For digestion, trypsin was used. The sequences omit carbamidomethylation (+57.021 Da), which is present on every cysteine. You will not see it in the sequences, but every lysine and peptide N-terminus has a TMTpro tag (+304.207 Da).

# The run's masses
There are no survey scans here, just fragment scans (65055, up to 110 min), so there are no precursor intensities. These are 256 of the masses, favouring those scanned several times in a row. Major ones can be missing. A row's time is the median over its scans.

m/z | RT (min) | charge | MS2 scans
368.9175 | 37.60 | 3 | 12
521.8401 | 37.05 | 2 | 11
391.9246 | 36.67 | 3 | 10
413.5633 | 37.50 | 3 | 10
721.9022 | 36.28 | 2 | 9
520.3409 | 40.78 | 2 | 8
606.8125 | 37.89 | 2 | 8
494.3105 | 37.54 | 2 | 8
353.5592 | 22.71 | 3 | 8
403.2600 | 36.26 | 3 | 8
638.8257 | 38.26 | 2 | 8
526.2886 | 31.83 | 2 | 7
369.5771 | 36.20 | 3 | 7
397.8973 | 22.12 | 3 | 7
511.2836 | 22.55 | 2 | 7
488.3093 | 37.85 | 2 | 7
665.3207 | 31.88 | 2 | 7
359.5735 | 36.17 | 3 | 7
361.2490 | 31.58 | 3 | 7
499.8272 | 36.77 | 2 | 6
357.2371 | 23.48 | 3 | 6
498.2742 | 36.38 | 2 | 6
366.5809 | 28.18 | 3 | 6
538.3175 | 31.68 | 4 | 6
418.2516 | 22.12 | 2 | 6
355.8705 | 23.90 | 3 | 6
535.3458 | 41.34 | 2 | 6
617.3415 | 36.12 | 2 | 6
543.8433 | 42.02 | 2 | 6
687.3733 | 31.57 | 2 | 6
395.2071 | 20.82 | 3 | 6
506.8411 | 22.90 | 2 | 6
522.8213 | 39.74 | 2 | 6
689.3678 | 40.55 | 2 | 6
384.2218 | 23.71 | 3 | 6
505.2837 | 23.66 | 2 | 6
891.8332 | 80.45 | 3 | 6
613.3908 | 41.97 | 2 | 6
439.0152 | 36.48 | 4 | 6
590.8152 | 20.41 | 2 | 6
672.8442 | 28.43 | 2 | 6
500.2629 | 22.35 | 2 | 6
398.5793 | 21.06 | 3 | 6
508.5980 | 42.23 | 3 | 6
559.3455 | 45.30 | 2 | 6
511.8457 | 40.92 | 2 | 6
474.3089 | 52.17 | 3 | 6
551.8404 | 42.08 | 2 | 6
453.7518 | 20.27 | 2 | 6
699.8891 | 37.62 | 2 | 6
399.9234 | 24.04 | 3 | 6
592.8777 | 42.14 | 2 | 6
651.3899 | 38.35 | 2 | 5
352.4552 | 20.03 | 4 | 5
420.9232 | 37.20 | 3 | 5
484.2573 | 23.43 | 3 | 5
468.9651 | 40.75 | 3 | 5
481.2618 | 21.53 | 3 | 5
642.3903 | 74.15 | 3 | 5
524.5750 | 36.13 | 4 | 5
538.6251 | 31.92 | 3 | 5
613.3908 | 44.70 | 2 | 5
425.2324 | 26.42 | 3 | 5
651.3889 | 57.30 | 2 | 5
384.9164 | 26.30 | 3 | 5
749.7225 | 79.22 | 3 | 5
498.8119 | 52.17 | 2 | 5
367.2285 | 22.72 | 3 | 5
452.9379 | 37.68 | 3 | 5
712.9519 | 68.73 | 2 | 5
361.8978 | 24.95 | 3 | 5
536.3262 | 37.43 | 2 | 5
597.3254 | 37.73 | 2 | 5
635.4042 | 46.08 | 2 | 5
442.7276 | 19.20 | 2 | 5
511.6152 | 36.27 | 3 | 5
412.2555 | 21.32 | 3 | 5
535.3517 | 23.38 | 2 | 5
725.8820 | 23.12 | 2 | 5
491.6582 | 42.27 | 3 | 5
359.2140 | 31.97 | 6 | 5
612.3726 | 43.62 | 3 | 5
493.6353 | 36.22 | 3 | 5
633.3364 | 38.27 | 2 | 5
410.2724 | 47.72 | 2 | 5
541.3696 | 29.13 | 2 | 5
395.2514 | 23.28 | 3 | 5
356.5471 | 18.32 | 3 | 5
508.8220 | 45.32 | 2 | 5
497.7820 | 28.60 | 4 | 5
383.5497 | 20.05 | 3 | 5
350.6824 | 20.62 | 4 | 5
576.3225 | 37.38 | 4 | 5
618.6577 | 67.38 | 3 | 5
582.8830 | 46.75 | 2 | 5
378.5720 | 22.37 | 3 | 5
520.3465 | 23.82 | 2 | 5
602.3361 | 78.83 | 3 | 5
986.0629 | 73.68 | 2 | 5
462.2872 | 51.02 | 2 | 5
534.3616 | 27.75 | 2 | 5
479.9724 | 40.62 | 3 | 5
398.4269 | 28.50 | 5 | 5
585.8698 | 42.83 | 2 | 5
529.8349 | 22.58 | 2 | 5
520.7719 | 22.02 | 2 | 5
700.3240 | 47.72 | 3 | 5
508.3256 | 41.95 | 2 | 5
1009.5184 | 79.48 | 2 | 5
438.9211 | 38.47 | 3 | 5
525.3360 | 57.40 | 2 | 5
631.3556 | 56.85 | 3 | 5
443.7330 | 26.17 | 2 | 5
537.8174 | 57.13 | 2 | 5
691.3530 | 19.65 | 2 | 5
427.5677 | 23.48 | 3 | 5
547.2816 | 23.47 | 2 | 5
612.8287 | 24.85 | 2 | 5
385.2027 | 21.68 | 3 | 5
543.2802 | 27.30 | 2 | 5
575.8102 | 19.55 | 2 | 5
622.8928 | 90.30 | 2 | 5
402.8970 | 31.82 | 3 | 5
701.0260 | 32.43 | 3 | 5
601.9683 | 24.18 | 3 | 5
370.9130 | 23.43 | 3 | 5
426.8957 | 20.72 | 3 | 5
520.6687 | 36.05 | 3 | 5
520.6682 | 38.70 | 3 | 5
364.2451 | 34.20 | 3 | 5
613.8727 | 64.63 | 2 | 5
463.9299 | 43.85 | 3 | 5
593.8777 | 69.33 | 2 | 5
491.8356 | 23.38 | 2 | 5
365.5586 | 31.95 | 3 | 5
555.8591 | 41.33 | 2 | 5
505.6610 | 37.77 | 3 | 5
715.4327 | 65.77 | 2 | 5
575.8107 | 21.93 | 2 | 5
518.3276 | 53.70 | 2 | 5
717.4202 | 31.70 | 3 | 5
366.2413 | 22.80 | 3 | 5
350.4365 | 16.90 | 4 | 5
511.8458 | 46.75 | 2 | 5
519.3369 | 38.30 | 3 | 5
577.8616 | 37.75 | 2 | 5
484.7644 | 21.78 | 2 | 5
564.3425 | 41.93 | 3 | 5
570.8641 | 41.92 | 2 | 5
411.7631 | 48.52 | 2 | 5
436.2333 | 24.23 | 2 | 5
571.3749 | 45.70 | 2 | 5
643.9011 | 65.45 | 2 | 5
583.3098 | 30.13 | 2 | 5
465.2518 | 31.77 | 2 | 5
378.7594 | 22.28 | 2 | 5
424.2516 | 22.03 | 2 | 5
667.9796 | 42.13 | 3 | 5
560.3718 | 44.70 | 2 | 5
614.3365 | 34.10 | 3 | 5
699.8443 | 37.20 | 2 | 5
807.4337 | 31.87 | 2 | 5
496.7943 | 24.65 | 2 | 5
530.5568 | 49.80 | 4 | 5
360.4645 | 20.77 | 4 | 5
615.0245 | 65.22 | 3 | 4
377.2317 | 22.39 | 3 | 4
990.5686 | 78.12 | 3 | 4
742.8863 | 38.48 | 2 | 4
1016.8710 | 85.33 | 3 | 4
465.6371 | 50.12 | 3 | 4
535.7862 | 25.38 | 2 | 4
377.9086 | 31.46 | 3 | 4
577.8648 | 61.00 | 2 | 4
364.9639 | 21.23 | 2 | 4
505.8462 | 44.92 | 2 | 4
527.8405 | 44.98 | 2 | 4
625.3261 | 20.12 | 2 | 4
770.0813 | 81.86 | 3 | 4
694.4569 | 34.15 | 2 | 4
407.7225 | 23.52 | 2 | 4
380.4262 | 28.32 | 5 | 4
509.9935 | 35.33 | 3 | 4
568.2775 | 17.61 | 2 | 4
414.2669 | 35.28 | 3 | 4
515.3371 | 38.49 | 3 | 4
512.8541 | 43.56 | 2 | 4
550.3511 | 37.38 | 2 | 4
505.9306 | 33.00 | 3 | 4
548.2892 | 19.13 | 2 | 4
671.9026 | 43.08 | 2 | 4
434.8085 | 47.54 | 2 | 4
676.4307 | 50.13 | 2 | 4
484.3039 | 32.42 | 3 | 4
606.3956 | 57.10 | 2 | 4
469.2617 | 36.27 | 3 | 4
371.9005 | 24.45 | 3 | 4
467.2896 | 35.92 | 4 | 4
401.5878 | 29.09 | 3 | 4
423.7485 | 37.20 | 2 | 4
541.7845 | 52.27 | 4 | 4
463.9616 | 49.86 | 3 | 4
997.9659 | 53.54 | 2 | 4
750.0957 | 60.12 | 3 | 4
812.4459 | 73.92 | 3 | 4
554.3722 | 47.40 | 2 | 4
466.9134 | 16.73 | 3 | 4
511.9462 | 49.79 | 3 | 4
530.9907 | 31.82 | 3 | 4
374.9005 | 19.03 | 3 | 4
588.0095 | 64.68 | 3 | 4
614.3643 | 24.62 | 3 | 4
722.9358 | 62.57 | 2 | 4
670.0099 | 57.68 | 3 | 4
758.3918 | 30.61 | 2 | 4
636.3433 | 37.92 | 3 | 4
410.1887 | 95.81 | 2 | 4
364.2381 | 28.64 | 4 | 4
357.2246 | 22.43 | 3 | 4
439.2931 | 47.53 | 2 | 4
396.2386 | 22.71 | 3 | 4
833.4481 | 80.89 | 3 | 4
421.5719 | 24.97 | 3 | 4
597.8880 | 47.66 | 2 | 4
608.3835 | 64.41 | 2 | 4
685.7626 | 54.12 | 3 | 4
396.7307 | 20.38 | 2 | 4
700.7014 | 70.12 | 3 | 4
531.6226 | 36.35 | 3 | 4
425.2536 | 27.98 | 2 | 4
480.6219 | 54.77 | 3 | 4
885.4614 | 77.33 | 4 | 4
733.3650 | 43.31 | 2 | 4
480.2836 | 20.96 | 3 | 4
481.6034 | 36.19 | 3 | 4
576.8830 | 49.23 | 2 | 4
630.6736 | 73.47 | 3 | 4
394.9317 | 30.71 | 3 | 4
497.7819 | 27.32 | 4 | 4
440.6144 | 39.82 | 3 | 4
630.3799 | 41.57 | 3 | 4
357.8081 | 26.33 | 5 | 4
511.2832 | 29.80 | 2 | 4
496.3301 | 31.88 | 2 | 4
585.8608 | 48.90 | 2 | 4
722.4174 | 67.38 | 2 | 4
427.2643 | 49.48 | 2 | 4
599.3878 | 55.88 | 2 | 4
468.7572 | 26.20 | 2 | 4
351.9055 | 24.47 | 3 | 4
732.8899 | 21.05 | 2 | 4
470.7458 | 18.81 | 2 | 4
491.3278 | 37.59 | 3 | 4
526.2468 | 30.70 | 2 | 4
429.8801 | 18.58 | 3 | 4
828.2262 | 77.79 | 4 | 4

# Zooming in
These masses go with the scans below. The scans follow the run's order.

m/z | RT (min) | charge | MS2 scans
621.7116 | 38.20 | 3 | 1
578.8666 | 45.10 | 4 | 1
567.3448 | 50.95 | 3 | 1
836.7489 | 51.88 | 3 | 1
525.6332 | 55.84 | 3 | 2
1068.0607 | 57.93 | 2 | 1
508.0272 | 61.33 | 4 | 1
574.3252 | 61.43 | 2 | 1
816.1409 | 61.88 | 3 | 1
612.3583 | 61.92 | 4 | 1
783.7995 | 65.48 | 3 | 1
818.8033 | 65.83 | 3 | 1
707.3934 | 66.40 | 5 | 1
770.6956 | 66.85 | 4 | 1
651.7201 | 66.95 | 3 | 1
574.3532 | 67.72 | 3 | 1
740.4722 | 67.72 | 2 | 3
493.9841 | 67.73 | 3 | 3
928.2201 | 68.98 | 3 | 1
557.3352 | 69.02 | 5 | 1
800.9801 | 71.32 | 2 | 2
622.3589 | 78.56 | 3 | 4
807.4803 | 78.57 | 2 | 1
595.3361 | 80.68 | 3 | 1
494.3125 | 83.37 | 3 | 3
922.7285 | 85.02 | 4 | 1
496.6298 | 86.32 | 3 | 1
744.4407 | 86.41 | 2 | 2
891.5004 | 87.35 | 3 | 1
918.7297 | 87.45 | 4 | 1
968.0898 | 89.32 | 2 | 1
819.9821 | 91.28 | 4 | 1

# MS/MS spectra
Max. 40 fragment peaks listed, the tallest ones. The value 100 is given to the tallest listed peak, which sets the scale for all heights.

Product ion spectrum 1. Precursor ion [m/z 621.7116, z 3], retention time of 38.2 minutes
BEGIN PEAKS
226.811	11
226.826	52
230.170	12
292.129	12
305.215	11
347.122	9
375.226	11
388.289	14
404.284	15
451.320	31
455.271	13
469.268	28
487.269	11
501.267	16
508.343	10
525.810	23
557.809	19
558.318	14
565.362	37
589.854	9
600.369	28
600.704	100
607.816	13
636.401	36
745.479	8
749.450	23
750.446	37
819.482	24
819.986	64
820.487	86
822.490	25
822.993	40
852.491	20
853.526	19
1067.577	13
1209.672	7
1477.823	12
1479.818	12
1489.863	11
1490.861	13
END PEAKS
Sequence: unidentified

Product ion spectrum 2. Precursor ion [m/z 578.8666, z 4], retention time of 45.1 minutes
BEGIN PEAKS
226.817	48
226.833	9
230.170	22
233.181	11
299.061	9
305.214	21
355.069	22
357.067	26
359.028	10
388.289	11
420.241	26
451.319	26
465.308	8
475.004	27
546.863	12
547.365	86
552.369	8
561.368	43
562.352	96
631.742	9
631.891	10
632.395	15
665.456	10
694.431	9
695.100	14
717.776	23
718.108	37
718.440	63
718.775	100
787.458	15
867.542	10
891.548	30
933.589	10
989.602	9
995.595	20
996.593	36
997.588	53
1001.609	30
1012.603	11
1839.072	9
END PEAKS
Sequence: DHKKPELTK 0.90
Peak assignments:
intact tag	305.214
b1	420.241
y1	451.319
y2	552.369
y8^3+	631.742
y3	665.456
y5	891.548
b3	989.602

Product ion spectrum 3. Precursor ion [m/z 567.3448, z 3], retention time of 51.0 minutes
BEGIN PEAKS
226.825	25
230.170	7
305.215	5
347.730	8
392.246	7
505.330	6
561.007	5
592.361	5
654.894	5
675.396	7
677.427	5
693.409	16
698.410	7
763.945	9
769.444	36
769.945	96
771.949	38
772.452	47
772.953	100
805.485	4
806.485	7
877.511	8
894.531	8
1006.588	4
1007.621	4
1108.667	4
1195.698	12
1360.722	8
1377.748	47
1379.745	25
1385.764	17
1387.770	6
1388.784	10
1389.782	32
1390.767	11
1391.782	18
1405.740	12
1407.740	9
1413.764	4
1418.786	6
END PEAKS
Sequence: SISTIAESKR 0.99
Peak assignments:
intact tag	305.215
y3^2+	347.730
b1	392.246
b2	505.330
b3	592.361
y9^2+	654.894
b4-H2O	675.396
y3-NH3	677.427
b4	693.409
y4-H2O	805.485
y5-NH3	877.511
y5	894.531
y6	1007.621
y7	1108.667
y8	1195.698

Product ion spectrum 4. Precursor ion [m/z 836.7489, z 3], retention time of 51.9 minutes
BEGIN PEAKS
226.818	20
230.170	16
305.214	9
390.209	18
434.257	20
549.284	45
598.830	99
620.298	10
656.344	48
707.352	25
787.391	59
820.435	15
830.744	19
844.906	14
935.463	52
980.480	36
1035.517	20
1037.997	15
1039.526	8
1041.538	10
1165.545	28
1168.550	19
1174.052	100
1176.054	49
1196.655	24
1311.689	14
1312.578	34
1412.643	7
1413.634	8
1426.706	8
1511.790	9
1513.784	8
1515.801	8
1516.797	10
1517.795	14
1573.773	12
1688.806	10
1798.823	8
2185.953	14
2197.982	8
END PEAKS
Sequence: EDGTIDFDDGSKTENTR 0.99
Peak assignments:
intact tag	305.214
y3	390.209
b1	434.257
b2	549.284
y8^2+	598.830
y5	620.298
y9^2+	656.344
b4	707.352
y11^2+	787.391
b5	820.435
prec-H2O^3+	830.744
y12^2+	844.906
b6	935.463
y15^2+	980.480
y16^2+	1037.997
y8	1196.655
y9	1311.689
b9	1312.578
y10	1426.706
y11	1573.773
y12	1688.806

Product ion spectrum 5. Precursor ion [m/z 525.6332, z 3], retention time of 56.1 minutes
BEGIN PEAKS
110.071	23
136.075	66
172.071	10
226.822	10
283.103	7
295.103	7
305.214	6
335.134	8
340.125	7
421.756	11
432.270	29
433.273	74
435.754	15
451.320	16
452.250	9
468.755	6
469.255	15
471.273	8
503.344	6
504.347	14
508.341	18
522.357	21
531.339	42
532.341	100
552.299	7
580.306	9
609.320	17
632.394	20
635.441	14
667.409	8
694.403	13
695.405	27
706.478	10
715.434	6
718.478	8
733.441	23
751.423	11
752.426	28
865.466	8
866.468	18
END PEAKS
Sequence: M(+15.99)QYNPLGK 0.99
Peak assignments:
Imm-Y	136.075
intact tag	305.214
y1	451.320
b1	452.250
y2	508.341
b2	580.306
y4	718.478
Likely co-fragmented peptide: LVDTHAIAK, 3+, precursor 525.99. Ions: y2 522.357, b3 632.394, y3 635.441, y4 706.478, b4 733.441

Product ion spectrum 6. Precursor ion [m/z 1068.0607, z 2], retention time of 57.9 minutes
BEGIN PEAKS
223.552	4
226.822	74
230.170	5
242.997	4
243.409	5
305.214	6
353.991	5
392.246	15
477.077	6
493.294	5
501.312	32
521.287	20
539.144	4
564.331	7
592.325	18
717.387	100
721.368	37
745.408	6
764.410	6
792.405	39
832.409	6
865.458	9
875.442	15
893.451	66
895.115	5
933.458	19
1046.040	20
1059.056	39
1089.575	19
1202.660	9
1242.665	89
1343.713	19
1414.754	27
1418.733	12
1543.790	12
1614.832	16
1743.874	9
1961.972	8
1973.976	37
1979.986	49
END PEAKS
Sequence: SEAEATPVITDSEGVAVR 0.99
Peak assignments:
intact tag	305.214
b1	392.246
a2	493.294
y5	501.312
b2	521.287
a3	564.331
b3	592.325
y7	717.387
b4	721.368
a5	764.410
b5	792.405
y8	832.409
a6	865.458
b6-H2O	875.442
b6	893.451
y9	933.458
prec-H2O^2+	1059.056
b8	1089.575
b9	1202.660
y12	1242.665
y13	1343.713
y14	1414.754
b11	1418.733
y15	1543.790
y16	1614.832
y17	1743.874

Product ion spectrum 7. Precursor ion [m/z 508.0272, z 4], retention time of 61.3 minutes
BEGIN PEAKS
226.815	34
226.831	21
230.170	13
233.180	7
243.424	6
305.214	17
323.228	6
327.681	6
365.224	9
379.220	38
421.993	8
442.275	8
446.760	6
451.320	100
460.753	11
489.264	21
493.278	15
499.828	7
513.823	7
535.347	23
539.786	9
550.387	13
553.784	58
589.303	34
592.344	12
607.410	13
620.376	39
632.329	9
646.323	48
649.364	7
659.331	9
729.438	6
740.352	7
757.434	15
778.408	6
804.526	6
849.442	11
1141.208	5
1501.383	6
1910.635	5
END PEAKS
Sequence: MALHYGEANMGVK 0.99
Peak assignments:
intact tag	305.214
b4^2+	379.220
y1	451.320
b5^2+	460.753
b6^2+	489.264
y2	550.387
b7^2+	553.784
b8^2+	589.303
y3	607.410
b3	620.376
b9^2+	646.323
a4	729.438
b11^2+	740.352
b4	757.434

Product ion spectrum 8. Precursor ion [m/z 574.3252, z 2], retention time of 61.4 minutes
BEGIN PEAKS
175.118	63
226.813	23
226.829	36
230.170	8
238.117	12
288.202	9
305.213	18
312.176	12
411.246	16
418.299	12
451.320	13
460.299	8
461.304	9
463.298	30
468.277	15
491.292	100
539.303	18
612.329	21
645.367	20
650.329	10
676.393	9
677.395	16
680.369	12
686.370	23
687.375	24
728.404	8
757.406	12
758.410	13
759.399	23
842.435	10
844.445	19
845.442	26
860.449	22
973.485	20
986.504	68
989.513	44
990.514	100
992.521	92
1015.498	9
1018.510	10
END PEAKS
Sequence: YAGYTLR 0.55
Peak assignments:
y1	175.118
y2	288.202
intact tag	305.213
b1	468.277
y6	680.369
b4	759.399
b5-H2O	842.435
b5	860.449
Likely co-fragmented peptide: WPGTESAFQVHR, 3+, precursor 573.64. Ions: y2 312.176, y3 411.246, y4 539.303, b3 645.367, y5 686.370, y6 757.406, y7 844.445, y8 973.485

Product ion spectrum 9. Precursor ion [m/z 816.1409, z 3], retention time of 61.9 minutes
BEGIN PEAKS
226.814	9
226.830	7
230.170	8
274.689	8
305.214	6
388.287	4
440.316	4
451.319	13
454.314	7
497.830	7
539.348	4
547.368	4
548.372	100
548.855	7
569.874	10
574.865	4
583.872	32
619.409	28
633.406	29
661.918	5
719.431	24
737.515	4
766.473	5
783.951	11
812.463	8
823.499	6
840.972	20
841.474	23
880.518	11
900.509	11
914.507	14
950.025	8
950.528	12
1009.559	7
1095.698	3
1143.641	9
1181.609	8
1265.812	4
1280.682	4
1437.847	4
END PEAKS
Sequence: KGLSTAVGDEGGFAPK 0.99
Peak assignments:
y2^2+	274.689
intact tag	305.214
y1	451.319
b3^2+	454.314
b4^2+	497.830
b5-H2O^2+	539.348
y2	548.372
b6-H2O^2+	574.865
b6^2+	583.872
y3	619.409
b7^2+	633.406
b8^2+	661.918
b9^2+	719.431
b1	737.515
y4	766.473
b10^2+	783.951
b11^2+	812.463
y5	823.499
b12^2+	840.972
b12^2+ 13C	841.474
y6	880.518
b13^2+	914.507
b14^2+	950.025
b14^2+ 13C	950.528
y7	1009.559
b5	1095.698
y9	1181.609
b7	1265.812
y10	1280.682
b9	1437.847

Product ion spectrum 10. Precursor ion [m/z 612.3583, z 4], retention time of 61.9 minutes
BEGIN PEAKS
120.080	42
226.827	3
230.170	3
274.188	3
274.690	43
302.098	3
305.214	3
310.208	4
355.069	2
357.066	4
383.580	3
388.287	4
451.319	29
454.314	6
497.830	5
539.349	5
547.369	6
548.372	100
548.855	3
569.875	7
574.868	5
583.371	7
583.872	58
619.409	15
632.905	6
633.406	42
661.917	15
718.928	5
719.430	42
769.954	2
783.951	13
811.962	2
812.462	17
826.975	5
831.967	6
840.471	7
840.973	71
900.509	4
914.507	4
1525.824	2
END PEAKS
The same neutral mass as scan 9, at another charge and at about the same time. Recurring here: scan 9's b10^2+, b11^2+, b12^2+, b13^2+, y1, y2, y2^2+ and y3.
Sequence: KGLSTAVGDEGGFAPK 0.99
Peak assignments:
Imm-F	120.080
y2^2+	274.690
internal GDE	302.098
intact tag	305.214
y3^2+	310.208
y1	451.319
b3^2+	454.314
b4^2+	497.830
b5-H2O^2+	539.349
y2	548.372
b6-H2O^2+	574.868
b6^2+	583.872
y3	619.409
b7^2+	633.406
b8^2+	661.917
b9^2+	719.430
b10^2+	783.951
b11^2+	812.462
b12-H2O^2+	831.967
b12^2+	840.973
b13^2+	914.507

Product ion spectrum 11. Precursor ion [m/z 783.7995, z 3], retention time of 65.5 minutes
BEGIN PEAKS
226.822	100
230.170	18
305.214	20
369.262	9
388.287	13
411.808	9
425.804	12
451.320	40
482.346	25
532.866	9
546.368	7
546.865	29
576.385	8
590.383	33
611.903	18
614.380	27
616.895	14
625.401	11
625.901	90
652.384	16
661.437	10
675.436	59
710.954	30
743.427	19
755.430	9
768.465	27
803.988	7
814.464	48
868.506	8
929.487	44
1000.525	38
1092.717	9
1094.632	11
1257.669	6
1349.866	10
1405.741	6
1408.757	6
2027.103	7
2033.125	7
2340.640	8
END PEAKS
Sequence: KLIESAVAN(+0.98)AEYK 0.99
Peak assignments:
intact tag	305.214
b1^2+	369.262
b2^2+	425.804
y1	451.320
b3^2+	482.346
b4^2+	546.865
b5^2+	590.383
y2	614.380
b6-H2O^2+	616.895
b6^2+	625.901
b7^2+	675.436
b8^2+	710.954
y3	743.427
b9^2+	768.465
b10^2+	803.988
y4	814.464
b11^2+	868.506
y5	929.487
y6	1000.525
b4	1092.717
y9	1257.669
b7	1349.866

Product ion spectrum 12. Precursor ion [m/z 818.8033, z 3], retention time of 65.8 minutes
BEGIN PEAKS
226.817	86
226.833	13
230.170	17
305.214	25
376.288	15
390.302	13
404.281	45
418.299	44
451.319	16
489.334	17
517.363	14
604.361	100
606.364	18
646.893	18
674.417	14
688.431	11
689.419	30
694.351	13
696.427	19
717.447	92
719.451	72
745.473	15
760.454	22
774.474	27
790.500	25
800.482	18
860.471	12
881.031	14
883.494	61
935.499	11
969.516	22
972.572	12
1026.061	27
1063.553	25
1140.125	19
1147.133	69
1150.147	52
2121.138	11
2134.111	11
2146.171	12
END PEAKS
Sequence: VIGDGNKVQQIQYLDR 0.99
Peak assignments:
intact tag	305.214
a1	376.288
b1	404.281
b2	517.363
b7^2+	646.893
b4	689.419
y5	694.351
b8^2+	696.427
b9^2+	760.454
internal NKVQ	774.474
b6	860.471
b11^2+	881.031
y12^2+	883.494
y7	935.499
y14^2+	969.516
y15^2+	1026.061
y8	1063.553

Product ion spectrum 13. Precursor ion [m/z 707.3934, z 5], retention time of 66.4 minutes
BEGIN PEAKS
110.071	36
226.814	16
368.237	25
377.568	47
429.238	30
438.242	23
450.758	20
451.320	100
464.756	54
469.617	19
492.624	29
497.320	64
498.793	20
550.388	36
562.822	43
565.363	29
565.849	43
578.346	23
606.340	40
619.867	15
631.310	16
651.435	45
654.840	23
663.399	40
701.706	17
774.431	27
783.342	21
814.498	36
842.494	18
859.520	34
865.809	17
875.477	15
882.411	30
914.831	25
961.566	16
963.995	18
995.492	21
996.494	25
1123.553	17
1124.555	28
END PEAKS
Sequence: QKQHLYSISDEQLRPYFPENK 0.90
Peak assignments:
Imm-H	110.071
b4^3+	377.568
y1	451.320
b6^3+	469.617
b3^2+	497.320
y2	565.363
b4^2+	565.849
y4-NH3	774.431
b16^3+	865.809
b17^3+	914.831
y13^2+	963.995
Likely co-fragmented peptide: SGTLPVHQIVGMGEAYR, 3+, precursor 707.05. Ions: b4 663.399, y7 783.342, b6 859.520, y8 882.411, y9 995.492, y10 1123.553

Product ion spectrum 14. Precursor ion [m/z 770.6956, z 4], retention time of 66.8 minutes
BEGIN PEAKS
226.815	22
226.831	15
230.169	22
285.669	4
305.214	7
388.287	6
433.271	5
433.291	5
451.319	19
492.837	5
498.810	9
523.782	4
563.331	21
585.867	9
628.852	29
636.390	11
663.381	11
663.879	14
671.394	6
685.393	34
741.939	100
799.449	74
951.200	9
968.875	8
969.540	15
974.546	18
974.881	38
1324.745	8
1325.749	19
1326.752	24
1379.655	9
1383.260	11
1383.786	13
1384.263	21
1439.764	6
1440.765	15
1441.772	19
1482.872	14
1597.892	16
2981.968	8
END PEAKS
Sequence: QKMEMLIDPNTGETKK 0.99
Peak assignments:
intact tag	305.214
b1	433.271
b2^2+	433.291
y1	451.319
y3^2+	492.837
b3^2+	498.810
b4^2+	563.331
y5^2+	585.867
b5^2+	628.852
y6^2+	636.390
b6^2+	685.393
b7^2+	741.939
b8^2+	799.449
y12-NH3^2+	969.540
b7	1482.872
b8	1597.892

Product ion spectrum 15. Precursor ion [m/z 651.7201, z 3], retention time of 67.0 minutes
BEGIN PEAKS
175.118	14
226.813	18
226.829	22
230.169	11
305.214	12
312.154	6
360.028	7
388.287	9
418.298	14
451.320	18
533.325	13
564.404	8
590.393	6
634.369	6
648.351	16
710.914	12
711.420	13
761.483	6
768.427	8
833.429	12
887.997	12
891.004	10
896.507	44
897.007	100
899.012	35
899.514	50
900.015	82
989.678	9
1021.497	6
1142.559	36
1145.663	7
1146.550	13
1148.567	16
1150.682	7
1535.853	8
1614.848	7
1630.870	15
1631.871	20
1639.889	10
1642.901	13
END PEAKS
Sequence: IDDGQMGVILKR 0.99
Peak assignments:
y1	175.118
intact tag	305.214
b1	418.298
b2	533.325
y2-NH3	590.393
b3	648.351
y10^2+	710.914
y10^2+ 13C	711.420
y11^2+	768.427
b5	833.429
y6	989.678
b7	1021.497
y11	1535.853

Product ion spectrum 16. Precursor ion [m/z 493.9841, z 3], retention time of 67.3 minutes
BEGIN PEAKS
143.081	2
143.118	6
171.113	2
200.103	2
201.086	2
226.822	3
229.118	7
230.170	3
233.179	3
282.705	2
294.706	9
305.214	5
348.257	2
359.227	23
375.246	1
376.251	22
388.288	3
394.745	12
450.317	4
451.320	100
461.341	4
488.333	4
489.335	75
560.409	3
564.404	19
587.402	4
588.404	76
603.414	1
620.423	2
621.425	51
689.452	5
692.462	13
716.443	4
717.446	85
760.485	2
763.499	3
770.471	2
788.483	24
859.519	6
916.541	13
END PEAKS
Sequence: AIVEAAGLK 0.99
Peak assignments:
internal AA	143.081
internal GL-CO	143.118
internal GL	171.113
internal AAG	200.103
internal EA	201.086
internal VE	229.118
y2^2+	282.705
intact tag	305.214
a1	348.257
b1	376.251
y1	451.320
a2	461.341
b2	489.335
a3	560.409
y2	564.404
b3	588.404
y3-H2O	603.414
y3	621.425
a4	689.452
y4	692.462
b4	717.446
a5	760.485
y5	763.499
b5-H2O	770.471
b5	788.483
b6	859.519
b7	916.541

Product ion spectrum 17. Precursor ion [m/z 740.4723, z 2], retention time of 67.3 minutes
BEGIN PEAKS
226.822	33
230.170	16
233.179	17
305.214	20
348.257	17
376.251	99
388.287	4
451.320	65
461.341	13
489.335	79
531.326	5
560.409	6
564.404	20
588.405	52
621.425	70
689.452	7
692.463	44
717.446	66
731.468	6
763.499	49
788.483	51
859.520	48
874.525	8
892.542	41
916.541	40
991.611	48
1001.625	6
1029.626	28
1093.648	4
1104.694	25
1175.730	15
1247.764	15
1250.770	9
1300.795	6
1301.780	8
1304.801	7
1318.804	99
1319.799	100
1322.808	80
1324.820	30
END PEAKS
Same neutral mass as scan 16, at another charge and at about the same time. Shared peaks include scan 16's b5, b6, b7, y1, y2, y3, y4 and y5.
Sequence: AIVEAAGLK 0.99
Peak assignments:
intact tag	305.214
a1	348.257
b1	376.251
y1	451.320
a2	461.341
b2	489.335
a3	560.409
y2	564.404
b3	588.405
y3	621.425
a4	689.452
y4	692.463
b4	717.446
prec-H2O^2+	731.468
y5	763.499
b5	788.483
b6	859.520
y6-H2O	874.525
y6	892.542
b7	916.541
y7	991.611
a8	1001.625
b8	1029.626
y8	1104.694

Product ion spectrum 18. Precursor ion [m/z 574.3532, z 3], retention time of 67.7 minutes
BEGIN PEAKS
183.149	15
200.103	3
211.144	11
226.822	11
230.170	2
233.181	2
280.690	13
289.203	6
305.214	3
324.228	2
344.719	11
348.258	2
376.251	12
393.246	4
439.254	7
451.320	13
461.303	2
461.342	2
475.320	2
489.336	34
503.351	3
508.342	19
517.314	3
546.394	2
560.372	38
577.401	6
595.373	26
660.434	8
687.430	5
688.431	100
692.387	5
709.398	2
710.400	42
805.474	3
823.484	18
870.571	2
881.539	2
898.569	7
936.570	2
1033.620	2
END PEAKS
Sequence: ALAQPLIDSGK 0.99
Peak assignments:
internal PL-CO	183.149
internal AQ	200.103
internal PL	211.144
intact tag	305.214
internal PLI	324.228
a1	348.258
b1	376.251
internal PLID	439.254
y1	451.320
a2	461.342
b2	489.336
y2	508.342
y7^2+	517.314
b3	560.372
y3	595.373
a4	660.434
b4	688.431
y4-H2O	692.387
y4	710.400
y5-H2O	805.474
y5	823.484
a6	870.571
b6-NH3	881.539
b6	898.569
y6	936.570
y7	1033.620

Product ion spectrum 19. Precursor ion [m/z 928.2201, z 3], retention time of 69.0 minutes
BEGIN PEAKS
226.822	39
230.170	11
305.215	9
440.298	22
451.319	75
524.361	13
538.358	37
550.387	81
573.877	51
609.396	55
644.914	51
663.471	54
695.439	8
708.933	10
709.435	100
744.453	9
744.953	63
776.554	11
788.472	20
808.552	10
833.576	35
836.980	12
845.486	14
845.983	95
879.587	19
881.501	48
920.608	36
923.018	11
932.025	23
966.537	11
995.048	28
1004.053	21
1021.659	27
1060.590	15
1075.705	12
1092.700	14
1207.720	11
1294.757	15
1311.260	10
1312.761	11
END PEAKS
Sequence: AKAPVAAAEASDATSGLIVK 0.99
Peak assignments:
intact tag	305.215
b3^2+	440.298
y1	451.319
b5^2+	538.358
y2	550.387
b6^2+	573.877
b7^2+	609.396
b8^2+	644.914
y3	663.471
b9^2+	709.435
b10^2+	744.953
y4	776.554
b11^2+	788.472
b2	808.552
y5	833.576
b12-H2O^2+	836.980
b12^2+	845.983
b3	879.587
b13^2+	881.501
y6	920.608
b14-H2O^2+	923.018
b14^2+	932.025
b15-H2O^2+	966.537
b16-H2O^2+	995.048
b16^2+	1004.053
y7	1021.659
b17^2+	1060.590
b5	1075.705
y8	1092.700
y9	1207.720
y10	1294.757

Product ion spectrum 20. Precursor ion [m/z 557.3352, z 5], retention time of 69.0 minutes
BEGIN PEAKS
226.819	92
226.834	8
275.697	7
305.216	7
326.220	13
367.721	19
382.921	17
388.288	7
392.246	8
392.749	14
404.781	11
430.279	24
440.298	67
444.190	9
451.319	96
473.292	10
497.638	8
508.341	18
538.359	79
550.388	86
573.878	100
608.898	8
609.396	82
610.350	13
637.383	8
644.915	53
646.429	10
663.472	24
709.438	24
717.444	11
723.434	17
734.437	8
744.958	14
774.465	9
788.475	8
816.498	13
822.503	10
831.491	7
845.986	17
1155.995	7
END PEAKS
The same neutral mass as scan 19, at another charge and at about the same time. Shared peaks include that scan's b8^2+, b9^2+, b10^2+, b11^2+, b12^2+, y1, y2 and y3.
Sequence: AKAPVAAAEASDATSGLIVK 0.99
Peak assignments:
y2^2+	275.697
intact tag	305.216
b2^2+	404.781
b3^2+	440.298
y1	451.319
b5^2+	538.359
y2	550.388
b6^2+	573.878
b7^2+	609.396
b8^2+	644.915
y3	663.472
b9^2+	709.438
b10^2+	744.958
b11^2+	788.475
b12^2+	845.986

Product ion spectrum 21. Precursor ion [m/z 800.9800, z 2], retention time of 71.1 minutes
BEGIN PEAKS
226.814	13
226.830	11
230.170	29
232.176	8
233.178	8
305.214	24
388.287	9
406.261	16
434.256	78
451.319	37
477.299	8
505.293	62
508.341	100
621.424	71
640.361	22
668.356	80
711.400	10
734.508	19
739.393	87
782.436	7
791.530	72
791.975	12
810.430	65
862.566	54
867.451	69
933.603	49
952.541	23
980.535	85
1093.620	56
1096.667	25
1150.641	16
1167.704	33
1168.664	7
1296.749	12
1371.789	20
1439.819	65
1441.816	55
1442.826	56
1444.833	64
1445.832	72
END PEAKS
Sequence: EAYAAGLLGK 0.99
Peak assignments:
intact tag	305.214
a1	406.261
b1	434.256
y1	451.319
a2	477.299
b2	505.293
y2	508.341
y3	621.424
a3	640.361
b3	668.356
a4	711.400
y4	734.508
b4	739.393
a5	782.436
y5	791.530
prec-H2O^2+	791.975
b5	810.430
y6	862.566
b6	867.451
y7	933.603
a7	952.541
b7	980.535
b8	1093.620
y8	1096.667
b9	1150.641
y9	1167.704

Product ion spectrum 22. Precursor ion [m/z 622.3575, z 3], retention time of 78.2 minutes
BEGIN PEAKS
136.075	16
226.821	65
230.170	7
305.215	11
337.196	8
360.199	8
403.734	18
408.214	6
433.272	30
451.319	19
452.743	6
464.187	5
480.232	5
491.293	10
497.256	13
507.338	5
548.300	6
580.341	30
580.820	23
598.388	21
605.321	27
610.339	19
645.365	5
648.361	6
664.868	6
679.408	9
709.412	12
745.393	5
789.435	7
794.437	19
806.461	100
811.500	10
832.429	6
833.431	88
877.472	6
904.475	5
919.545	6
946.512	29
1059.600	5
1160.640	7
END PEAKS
Sequence: ENGLDLLPVLHNAR 0.99
Peak assignments:
intact tag	305.215
y3	360.199
y7^2+	403.734
y4-NH3	480.232
y4	497.256
b2	548.300
b3	605.321
y5	610.339
y6	709.412
y7-NH3	789.435
y7	806.461
b5	833.431
y8	919.545
b6	946.512
b7	1059.600
Likely co-fragmented peptide: QFVDTYGVIPDHNVFK, 4+, precursor 622.59. Ions: y1 451.319, b2 580.341, y2 598.388, b3 679.408, b4 794.437, y4 811.500, y7 1160.640

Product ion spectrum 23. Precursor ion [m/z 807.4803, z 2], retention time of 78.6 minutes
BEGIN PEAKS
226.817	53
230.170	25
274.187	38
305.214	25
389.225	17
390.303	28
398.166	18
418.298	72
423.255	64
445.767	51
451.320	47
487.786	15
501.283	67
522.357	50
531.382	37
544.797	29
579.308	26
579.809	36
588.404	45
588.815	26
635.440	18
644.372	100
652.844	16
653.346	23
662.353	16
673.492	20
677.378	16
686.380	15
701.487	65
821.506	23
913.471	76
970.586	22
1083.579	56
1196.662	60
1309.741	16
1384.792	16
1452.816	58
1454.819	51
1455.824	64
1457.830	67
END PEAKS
Sequence: LIGLPGDQIEVR 0.99
Peak assignments:
y2	274.187
intact tag	305.214
a1	390.303
internal PGDQ	398.166
b1	418.298
b2	531.382
b3	588.404
y5	644.372
a4	673.492
b4	701.487
y8	913.471
b7	970.586
y10	1083.579
y11	1196.662

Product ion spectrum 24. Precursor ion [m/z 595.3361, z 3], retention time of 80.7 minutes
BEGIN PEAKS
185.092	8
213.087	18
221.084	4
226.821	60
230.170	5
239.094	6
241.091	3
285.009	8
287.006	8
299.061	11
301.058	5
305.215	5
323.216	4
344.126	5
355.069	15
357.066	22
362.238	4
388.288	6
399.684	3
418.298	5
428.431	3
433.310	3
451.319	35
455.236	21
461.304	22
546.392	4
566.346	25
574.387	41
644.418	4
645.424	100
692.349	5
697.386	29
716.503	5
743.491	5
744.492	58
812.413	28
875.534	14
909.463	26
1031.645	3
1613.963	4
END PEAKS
Sequence: GVLAVMPDMDK 0.99
Peak assignments:
internal PD-CO	185.092
internal PD	213.087
intact tag	305.215
internal MPD	344.126
b1	362.238
a2	433.310
y1	451.319
y5^2+	455.236
b2	461.304
a3	546.392
y2	566.346
b3	574.387
b4	645.424
y3	697.386
a5	716.503
b5	744.492
y4	812.413
b6	875.534
y5	909.463

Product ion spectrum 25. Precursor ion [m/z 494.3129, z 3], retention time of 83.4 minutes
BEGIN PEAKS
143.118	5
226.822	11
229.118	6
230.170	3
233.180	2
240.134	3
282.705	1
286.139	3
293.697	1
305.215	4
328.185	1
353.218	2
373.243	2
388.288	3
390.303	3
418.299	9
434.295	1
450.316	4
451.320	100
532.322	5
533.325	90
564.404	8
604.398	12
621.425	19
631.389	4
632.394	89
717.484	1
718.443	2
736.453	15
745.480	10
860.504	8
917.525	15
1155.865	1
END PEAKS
Sequence: LDVLDGLK 0.99
Peak assignments:
internal LD	229.118
y2^2+	282.705
internal LDG	286.139
intact tag	305.215
internal DVL	328.185
a1	390.303
b1	418.299
y1-NH3	434.295
y1	451.320
y7^2+	532.322
b2	533.325
y2	564.404
a3	604.398
y3	621.425
b3	632.394
a4	717.484
y4-H2O	718.443
y4	736.453
b4	745.480
b5	860.504
b6	917.525

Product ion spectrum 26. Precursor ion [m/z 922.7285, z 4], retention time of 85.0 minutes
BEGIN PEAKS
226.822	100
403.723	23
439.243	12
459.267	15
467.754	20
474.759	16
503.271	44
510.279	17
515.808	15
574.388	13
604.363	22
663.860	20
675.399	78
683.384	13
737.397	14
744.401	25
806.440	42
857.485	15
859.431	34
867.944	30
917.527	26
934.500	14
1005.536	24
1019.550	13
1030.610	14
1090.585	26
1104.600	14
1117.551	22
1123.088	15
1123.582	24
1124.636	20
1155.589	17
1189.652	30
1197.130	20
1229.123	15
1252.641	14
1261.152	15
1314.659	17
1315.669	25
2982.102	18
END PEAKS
Sequence: LGEAMQAVQFGNPAERNDIAM(+15.99)GPLINAAALER 0.90
Peak assignments:
b3	604.363
b4	675.399
y7	744.401
b5	806.440
y8	857.485
b6	934.500
b7	1005.536
b8	1104.600
y11	1124.636

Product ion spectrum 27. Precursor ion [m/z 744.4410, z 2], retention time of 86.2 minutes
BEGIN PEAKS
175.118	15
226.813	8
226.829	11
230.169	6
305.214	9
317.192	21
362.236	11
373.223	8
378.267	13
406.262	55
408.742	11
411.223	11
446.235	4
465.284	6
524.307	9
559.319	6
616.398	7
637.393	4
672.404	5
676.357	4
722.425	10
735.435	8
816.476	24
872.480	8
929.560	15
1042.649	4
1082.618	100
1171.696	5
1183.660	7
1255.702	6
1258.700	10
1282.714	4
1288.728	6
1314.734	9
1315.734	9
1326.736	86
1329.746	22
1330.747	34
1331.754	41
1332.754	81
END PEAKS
Sequence: TPIEAIIEAAR 0.99
Peak assignments:
y1	175.118
intact tag	305.214
y3	317.192
a1	378.267
b1	406.262
internal PIEA	411.223
y4	446.235
internal PIEAI	524.307
y5	559.319
b3	616.398
internal PIEAII	637.393
y6	672.404
prec-H2O^2+	735.435
b5	816.476
y8	872.480
b6	929.560
b7	1042.649
y10	1082.618
b8	1171.696

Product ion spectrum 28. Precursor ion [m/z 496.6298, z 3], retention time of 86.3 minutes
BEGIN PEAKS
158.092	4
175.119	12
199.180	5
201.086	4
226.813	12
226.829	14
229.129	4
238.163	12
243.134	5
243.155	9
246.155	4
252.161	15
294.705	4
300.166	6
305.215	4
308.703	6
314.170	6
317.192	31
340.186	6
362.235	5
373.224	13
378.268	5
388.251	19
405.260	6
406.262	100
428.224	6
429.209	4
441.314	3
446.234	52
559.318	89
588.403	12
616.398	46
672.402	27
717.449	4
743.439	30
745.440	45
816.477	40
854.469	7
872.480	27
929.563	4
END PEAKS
Same neutral mass as scan 27, in a different charge state and at about the same time. The peaks in common include scan 27's b5, b6, y1, y3, y4, y5, y6 and y8.
Sequence: TPIEAIIEAAR 0.99
Peak assignments:
y1-NH3	158.092
y1	175.119
internal EA	201.086
y2-NH3	229.129
internal IE	243.134
y2	246.155
y3-NH3	300.166
intact tag	305.215
internal IEA	314.170
y3	317.192
internal PIE	340.186
a1	378.268
b1	406.262
y4-H2O	428.224
y4-NH3	429.209
y4	446.234
y5	559.318
a3	588.403
b3	616.398
y6	672.402
a4	717.449
y7	743.439
b4	745.440
b5	816.477
y8-H2O	854.469
y8	872.480
b6	929.563

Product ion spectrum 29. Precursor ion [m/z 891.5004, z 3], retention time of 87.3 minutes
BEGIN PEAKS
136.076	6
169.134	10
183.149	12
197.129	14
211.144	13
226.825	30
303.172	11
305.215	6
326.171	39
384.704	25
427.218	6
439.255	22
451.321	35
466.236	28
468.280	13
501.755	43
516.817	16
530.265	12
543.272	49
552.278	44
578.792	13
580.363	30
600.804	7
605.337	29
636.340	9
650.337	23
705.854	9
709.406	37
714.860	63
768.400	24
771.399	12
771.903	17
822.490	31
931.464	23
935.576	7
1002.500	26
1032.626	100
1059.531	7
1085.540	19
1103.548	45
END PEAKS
Sequence: YHYYATPVELVPLLEEK 0.99
Peak assignments:
Imm-Y	136.076
internal PV-CO	169.134
internal PL-CO	183.149
internal PV	197.129
internal PL	211.144
b2^2+	303.172
intact tag	305.215
internal PVE	326.171
b3^2+	384.704
internal TPVE	427.218
internal PVEL	439.255
y1	451.321
b4^2+	466.236
b1	468.280
b5^2+	501.755
y6^2+	516.817
b6-H2O^2+	543.272
b6^2+	552.278
y2	580.363
b7^2+	600.804
b2	605.337
b8^2+	650.337
b9-H2O^2+	705.854
y3	709.406
b9^2+	714.860
b3	768.400
b10^2+	771.399
b10^2+ 13C	771.903
y4	822.490
b4	931.464
y5	935.576
b5	1002.500
y6	1032.626
b6-H2O	1085.540
b6	1103.548

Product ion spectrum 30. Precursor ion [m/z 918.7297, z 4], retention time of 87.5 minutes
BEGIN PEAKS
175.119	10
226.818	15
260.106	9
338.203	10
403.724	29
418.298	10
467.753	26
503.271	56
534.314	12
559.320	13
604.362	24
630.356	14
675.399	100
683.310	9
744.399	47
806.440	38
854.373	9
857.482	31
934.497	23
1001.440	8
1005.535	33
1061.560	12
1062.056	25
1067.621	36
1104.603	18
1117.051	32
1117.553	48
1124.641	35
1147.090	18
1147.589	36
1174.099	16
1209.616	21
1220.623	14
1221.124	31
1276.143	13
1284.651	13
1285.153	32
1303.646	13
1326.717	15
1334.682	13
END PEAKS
Compared with scan 26, the neutral mass is about 16.00 Da lighter. The peaks in common include scan 26's b4, b5, b6, b7, b8, y7, y8 and y11.
Sequence: LGEAMQAVQFGNPAERNDIAMGPLINAAALER 0.99
Peak assignments:
y1	175.119
internal MQ	260.106
b1	418.298
y10^2+	534.314
y5	559.320
b3	604.362
y6	630.356
b4	675.399
internal PAERND	683.310
y7	744.399
b5	806.440
y8	857.482
b6	934.497
b7	1005.535
y20^2+	1061.560
y20^2+ 13C	1062.056
y10	1067.621
b8	1104.603
b18^2+	1117.051
b18^2+ 13C	1117.553
y11	1124.641
y22^2+	1147.090
y22^2+ 13C	1147.589
y23^2+	1220.623
y23^2+ 13C	1221.124
y24-NH3^2+	1276.143
y24^2+	1284.651
y24^2+ 13C	1285.153
y13	1326.717

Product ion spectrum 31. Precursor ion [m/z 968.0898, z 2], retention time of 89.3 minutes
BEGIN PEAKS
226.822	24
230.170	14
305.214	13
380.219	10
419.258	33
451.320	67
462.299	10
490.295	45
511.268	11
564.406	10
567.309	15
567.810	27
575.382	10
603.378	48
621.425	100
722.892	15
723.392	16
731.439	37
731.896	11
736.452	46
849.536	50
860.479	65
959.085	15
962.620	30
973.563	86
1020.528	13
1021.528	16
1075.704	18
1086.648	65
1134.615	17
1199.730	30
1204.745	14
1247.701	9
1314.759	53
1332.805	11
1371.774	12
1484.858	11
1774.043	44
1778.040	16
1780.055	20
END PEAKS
Sequence: NALQELIIDGIK 0.99
Peak assignments:
intact tag	305.214
b1	419.258
y1	451.320
a2	462.299
b2	490.295
y2	564.406
a3	575.382
b3	603.378
y3	621.425
b4	731.439
y4	736.452
y5	849.536
b5	860.479
prec-H2O^2+	959.085
y6	962.620
b6	973.563
y7	1075.704
b7	1086.648
b8	1199.730
y8	1204.745
b9	1314.759
y9	1332.805
b10	1371.774
b11	1484.858

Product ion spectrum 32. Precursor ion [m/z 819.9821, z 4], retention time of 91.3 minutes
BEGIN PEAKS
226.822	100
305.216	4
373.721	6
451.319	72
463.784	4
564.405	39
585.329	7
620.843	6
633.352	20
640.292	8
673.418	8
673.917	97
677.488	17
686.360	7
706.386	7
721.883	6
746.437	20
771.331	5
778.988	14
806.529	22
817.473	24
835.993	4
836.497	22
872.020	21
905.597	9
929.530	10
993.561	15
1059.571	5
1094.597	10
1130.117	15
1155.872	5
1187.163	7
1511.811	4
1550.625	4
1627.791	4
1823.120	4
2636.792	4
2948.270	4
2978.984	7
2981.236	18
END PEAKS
Sequence: AAEGIAPKPLDAN(+0.98)QMAALVELLK 0.95
Peak assignments:
intact tag	305.216
y1	451.319
y2	564.405
b4	633.352
internal PLDAN(+0.98)Q	640.292
b8^2+	673.917
y3	677.488
b5	746.437
b10^2+	778.988
y4	806.529
b6	817.473
b11^2+	836.497
b12^2+	872.020
y5	905.597
b13^2+	929.530
b14^2+	993.561
b16^2+	1094.597
b17^2+	1130.117

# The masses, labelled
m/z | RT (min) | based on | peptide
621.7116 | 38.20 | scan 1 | unknown
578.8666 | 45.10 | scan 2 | DHKKPELTK
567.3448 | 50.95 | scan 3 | SISTIAESKR
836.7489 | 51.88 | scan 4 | EDGTIDFDDGSKTENTR
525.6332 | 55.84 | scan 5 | M(+15.99)QYNPLGK
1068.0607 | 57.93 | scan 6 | SEAEATPVITDSEGVAVR
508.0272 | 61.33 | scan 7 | MALHYGEANMGVK
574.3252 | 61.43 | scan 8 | YAGYTLR (uncertain)
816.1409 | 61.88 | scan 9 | KGLSTAVGDEGGFAPK
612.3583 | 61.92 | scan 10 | KGLSTAVGDEGGFAPK
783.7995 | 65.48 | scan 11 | KLIESAVAN(+0.98)AEYK
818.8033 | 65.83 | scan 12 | VIGDGNKVQQIQYLDR
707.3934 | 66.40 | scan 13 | QKQHLYSISDEQLRPYFPENK
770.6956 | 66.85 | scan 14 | QKMEMLIDPNTGETKK
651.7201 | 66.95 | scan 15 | IDDGQMGVILKR
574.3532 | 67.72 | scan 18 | ALAQPLIDSGK
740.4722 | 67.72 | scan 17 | AIVEAAGLK
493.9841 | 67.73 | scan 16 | AIVEAAGLK
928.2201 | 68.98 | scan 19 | AKAPVAAAEASDATSGLIVK
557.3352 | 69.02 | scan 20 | AKAPVAAAEASDATSGLIVK
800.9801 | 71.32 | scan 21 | EAYAAGLLGK
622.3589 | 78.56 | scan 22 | ENGLDLLPVLHNAR
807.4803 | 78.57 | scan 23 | LIGLPGDQIEVR
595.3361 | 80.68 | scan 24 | GVLAVMPDMDK
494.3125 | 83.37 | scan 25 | LDVLDGLK
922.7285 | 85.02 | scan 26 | LGEAMQAVQFGNPAERNDIAM(+15.99)GPLINAAALER
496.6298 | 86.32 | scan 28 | TPIEAIIEAAR
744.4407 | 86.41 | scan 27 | TPIEAIIEAAR
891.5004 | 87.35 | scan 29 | YHYYATPVELVPLLEEK
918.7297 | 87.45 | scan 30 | LGEAMQAVQFGNPAERNDIAMGPLINAAALER
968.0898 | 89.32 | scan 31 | NALQELIIDGIK
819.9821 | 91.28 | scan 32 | AAEGIAPKPLDAN(+0.98)QMAALVELLK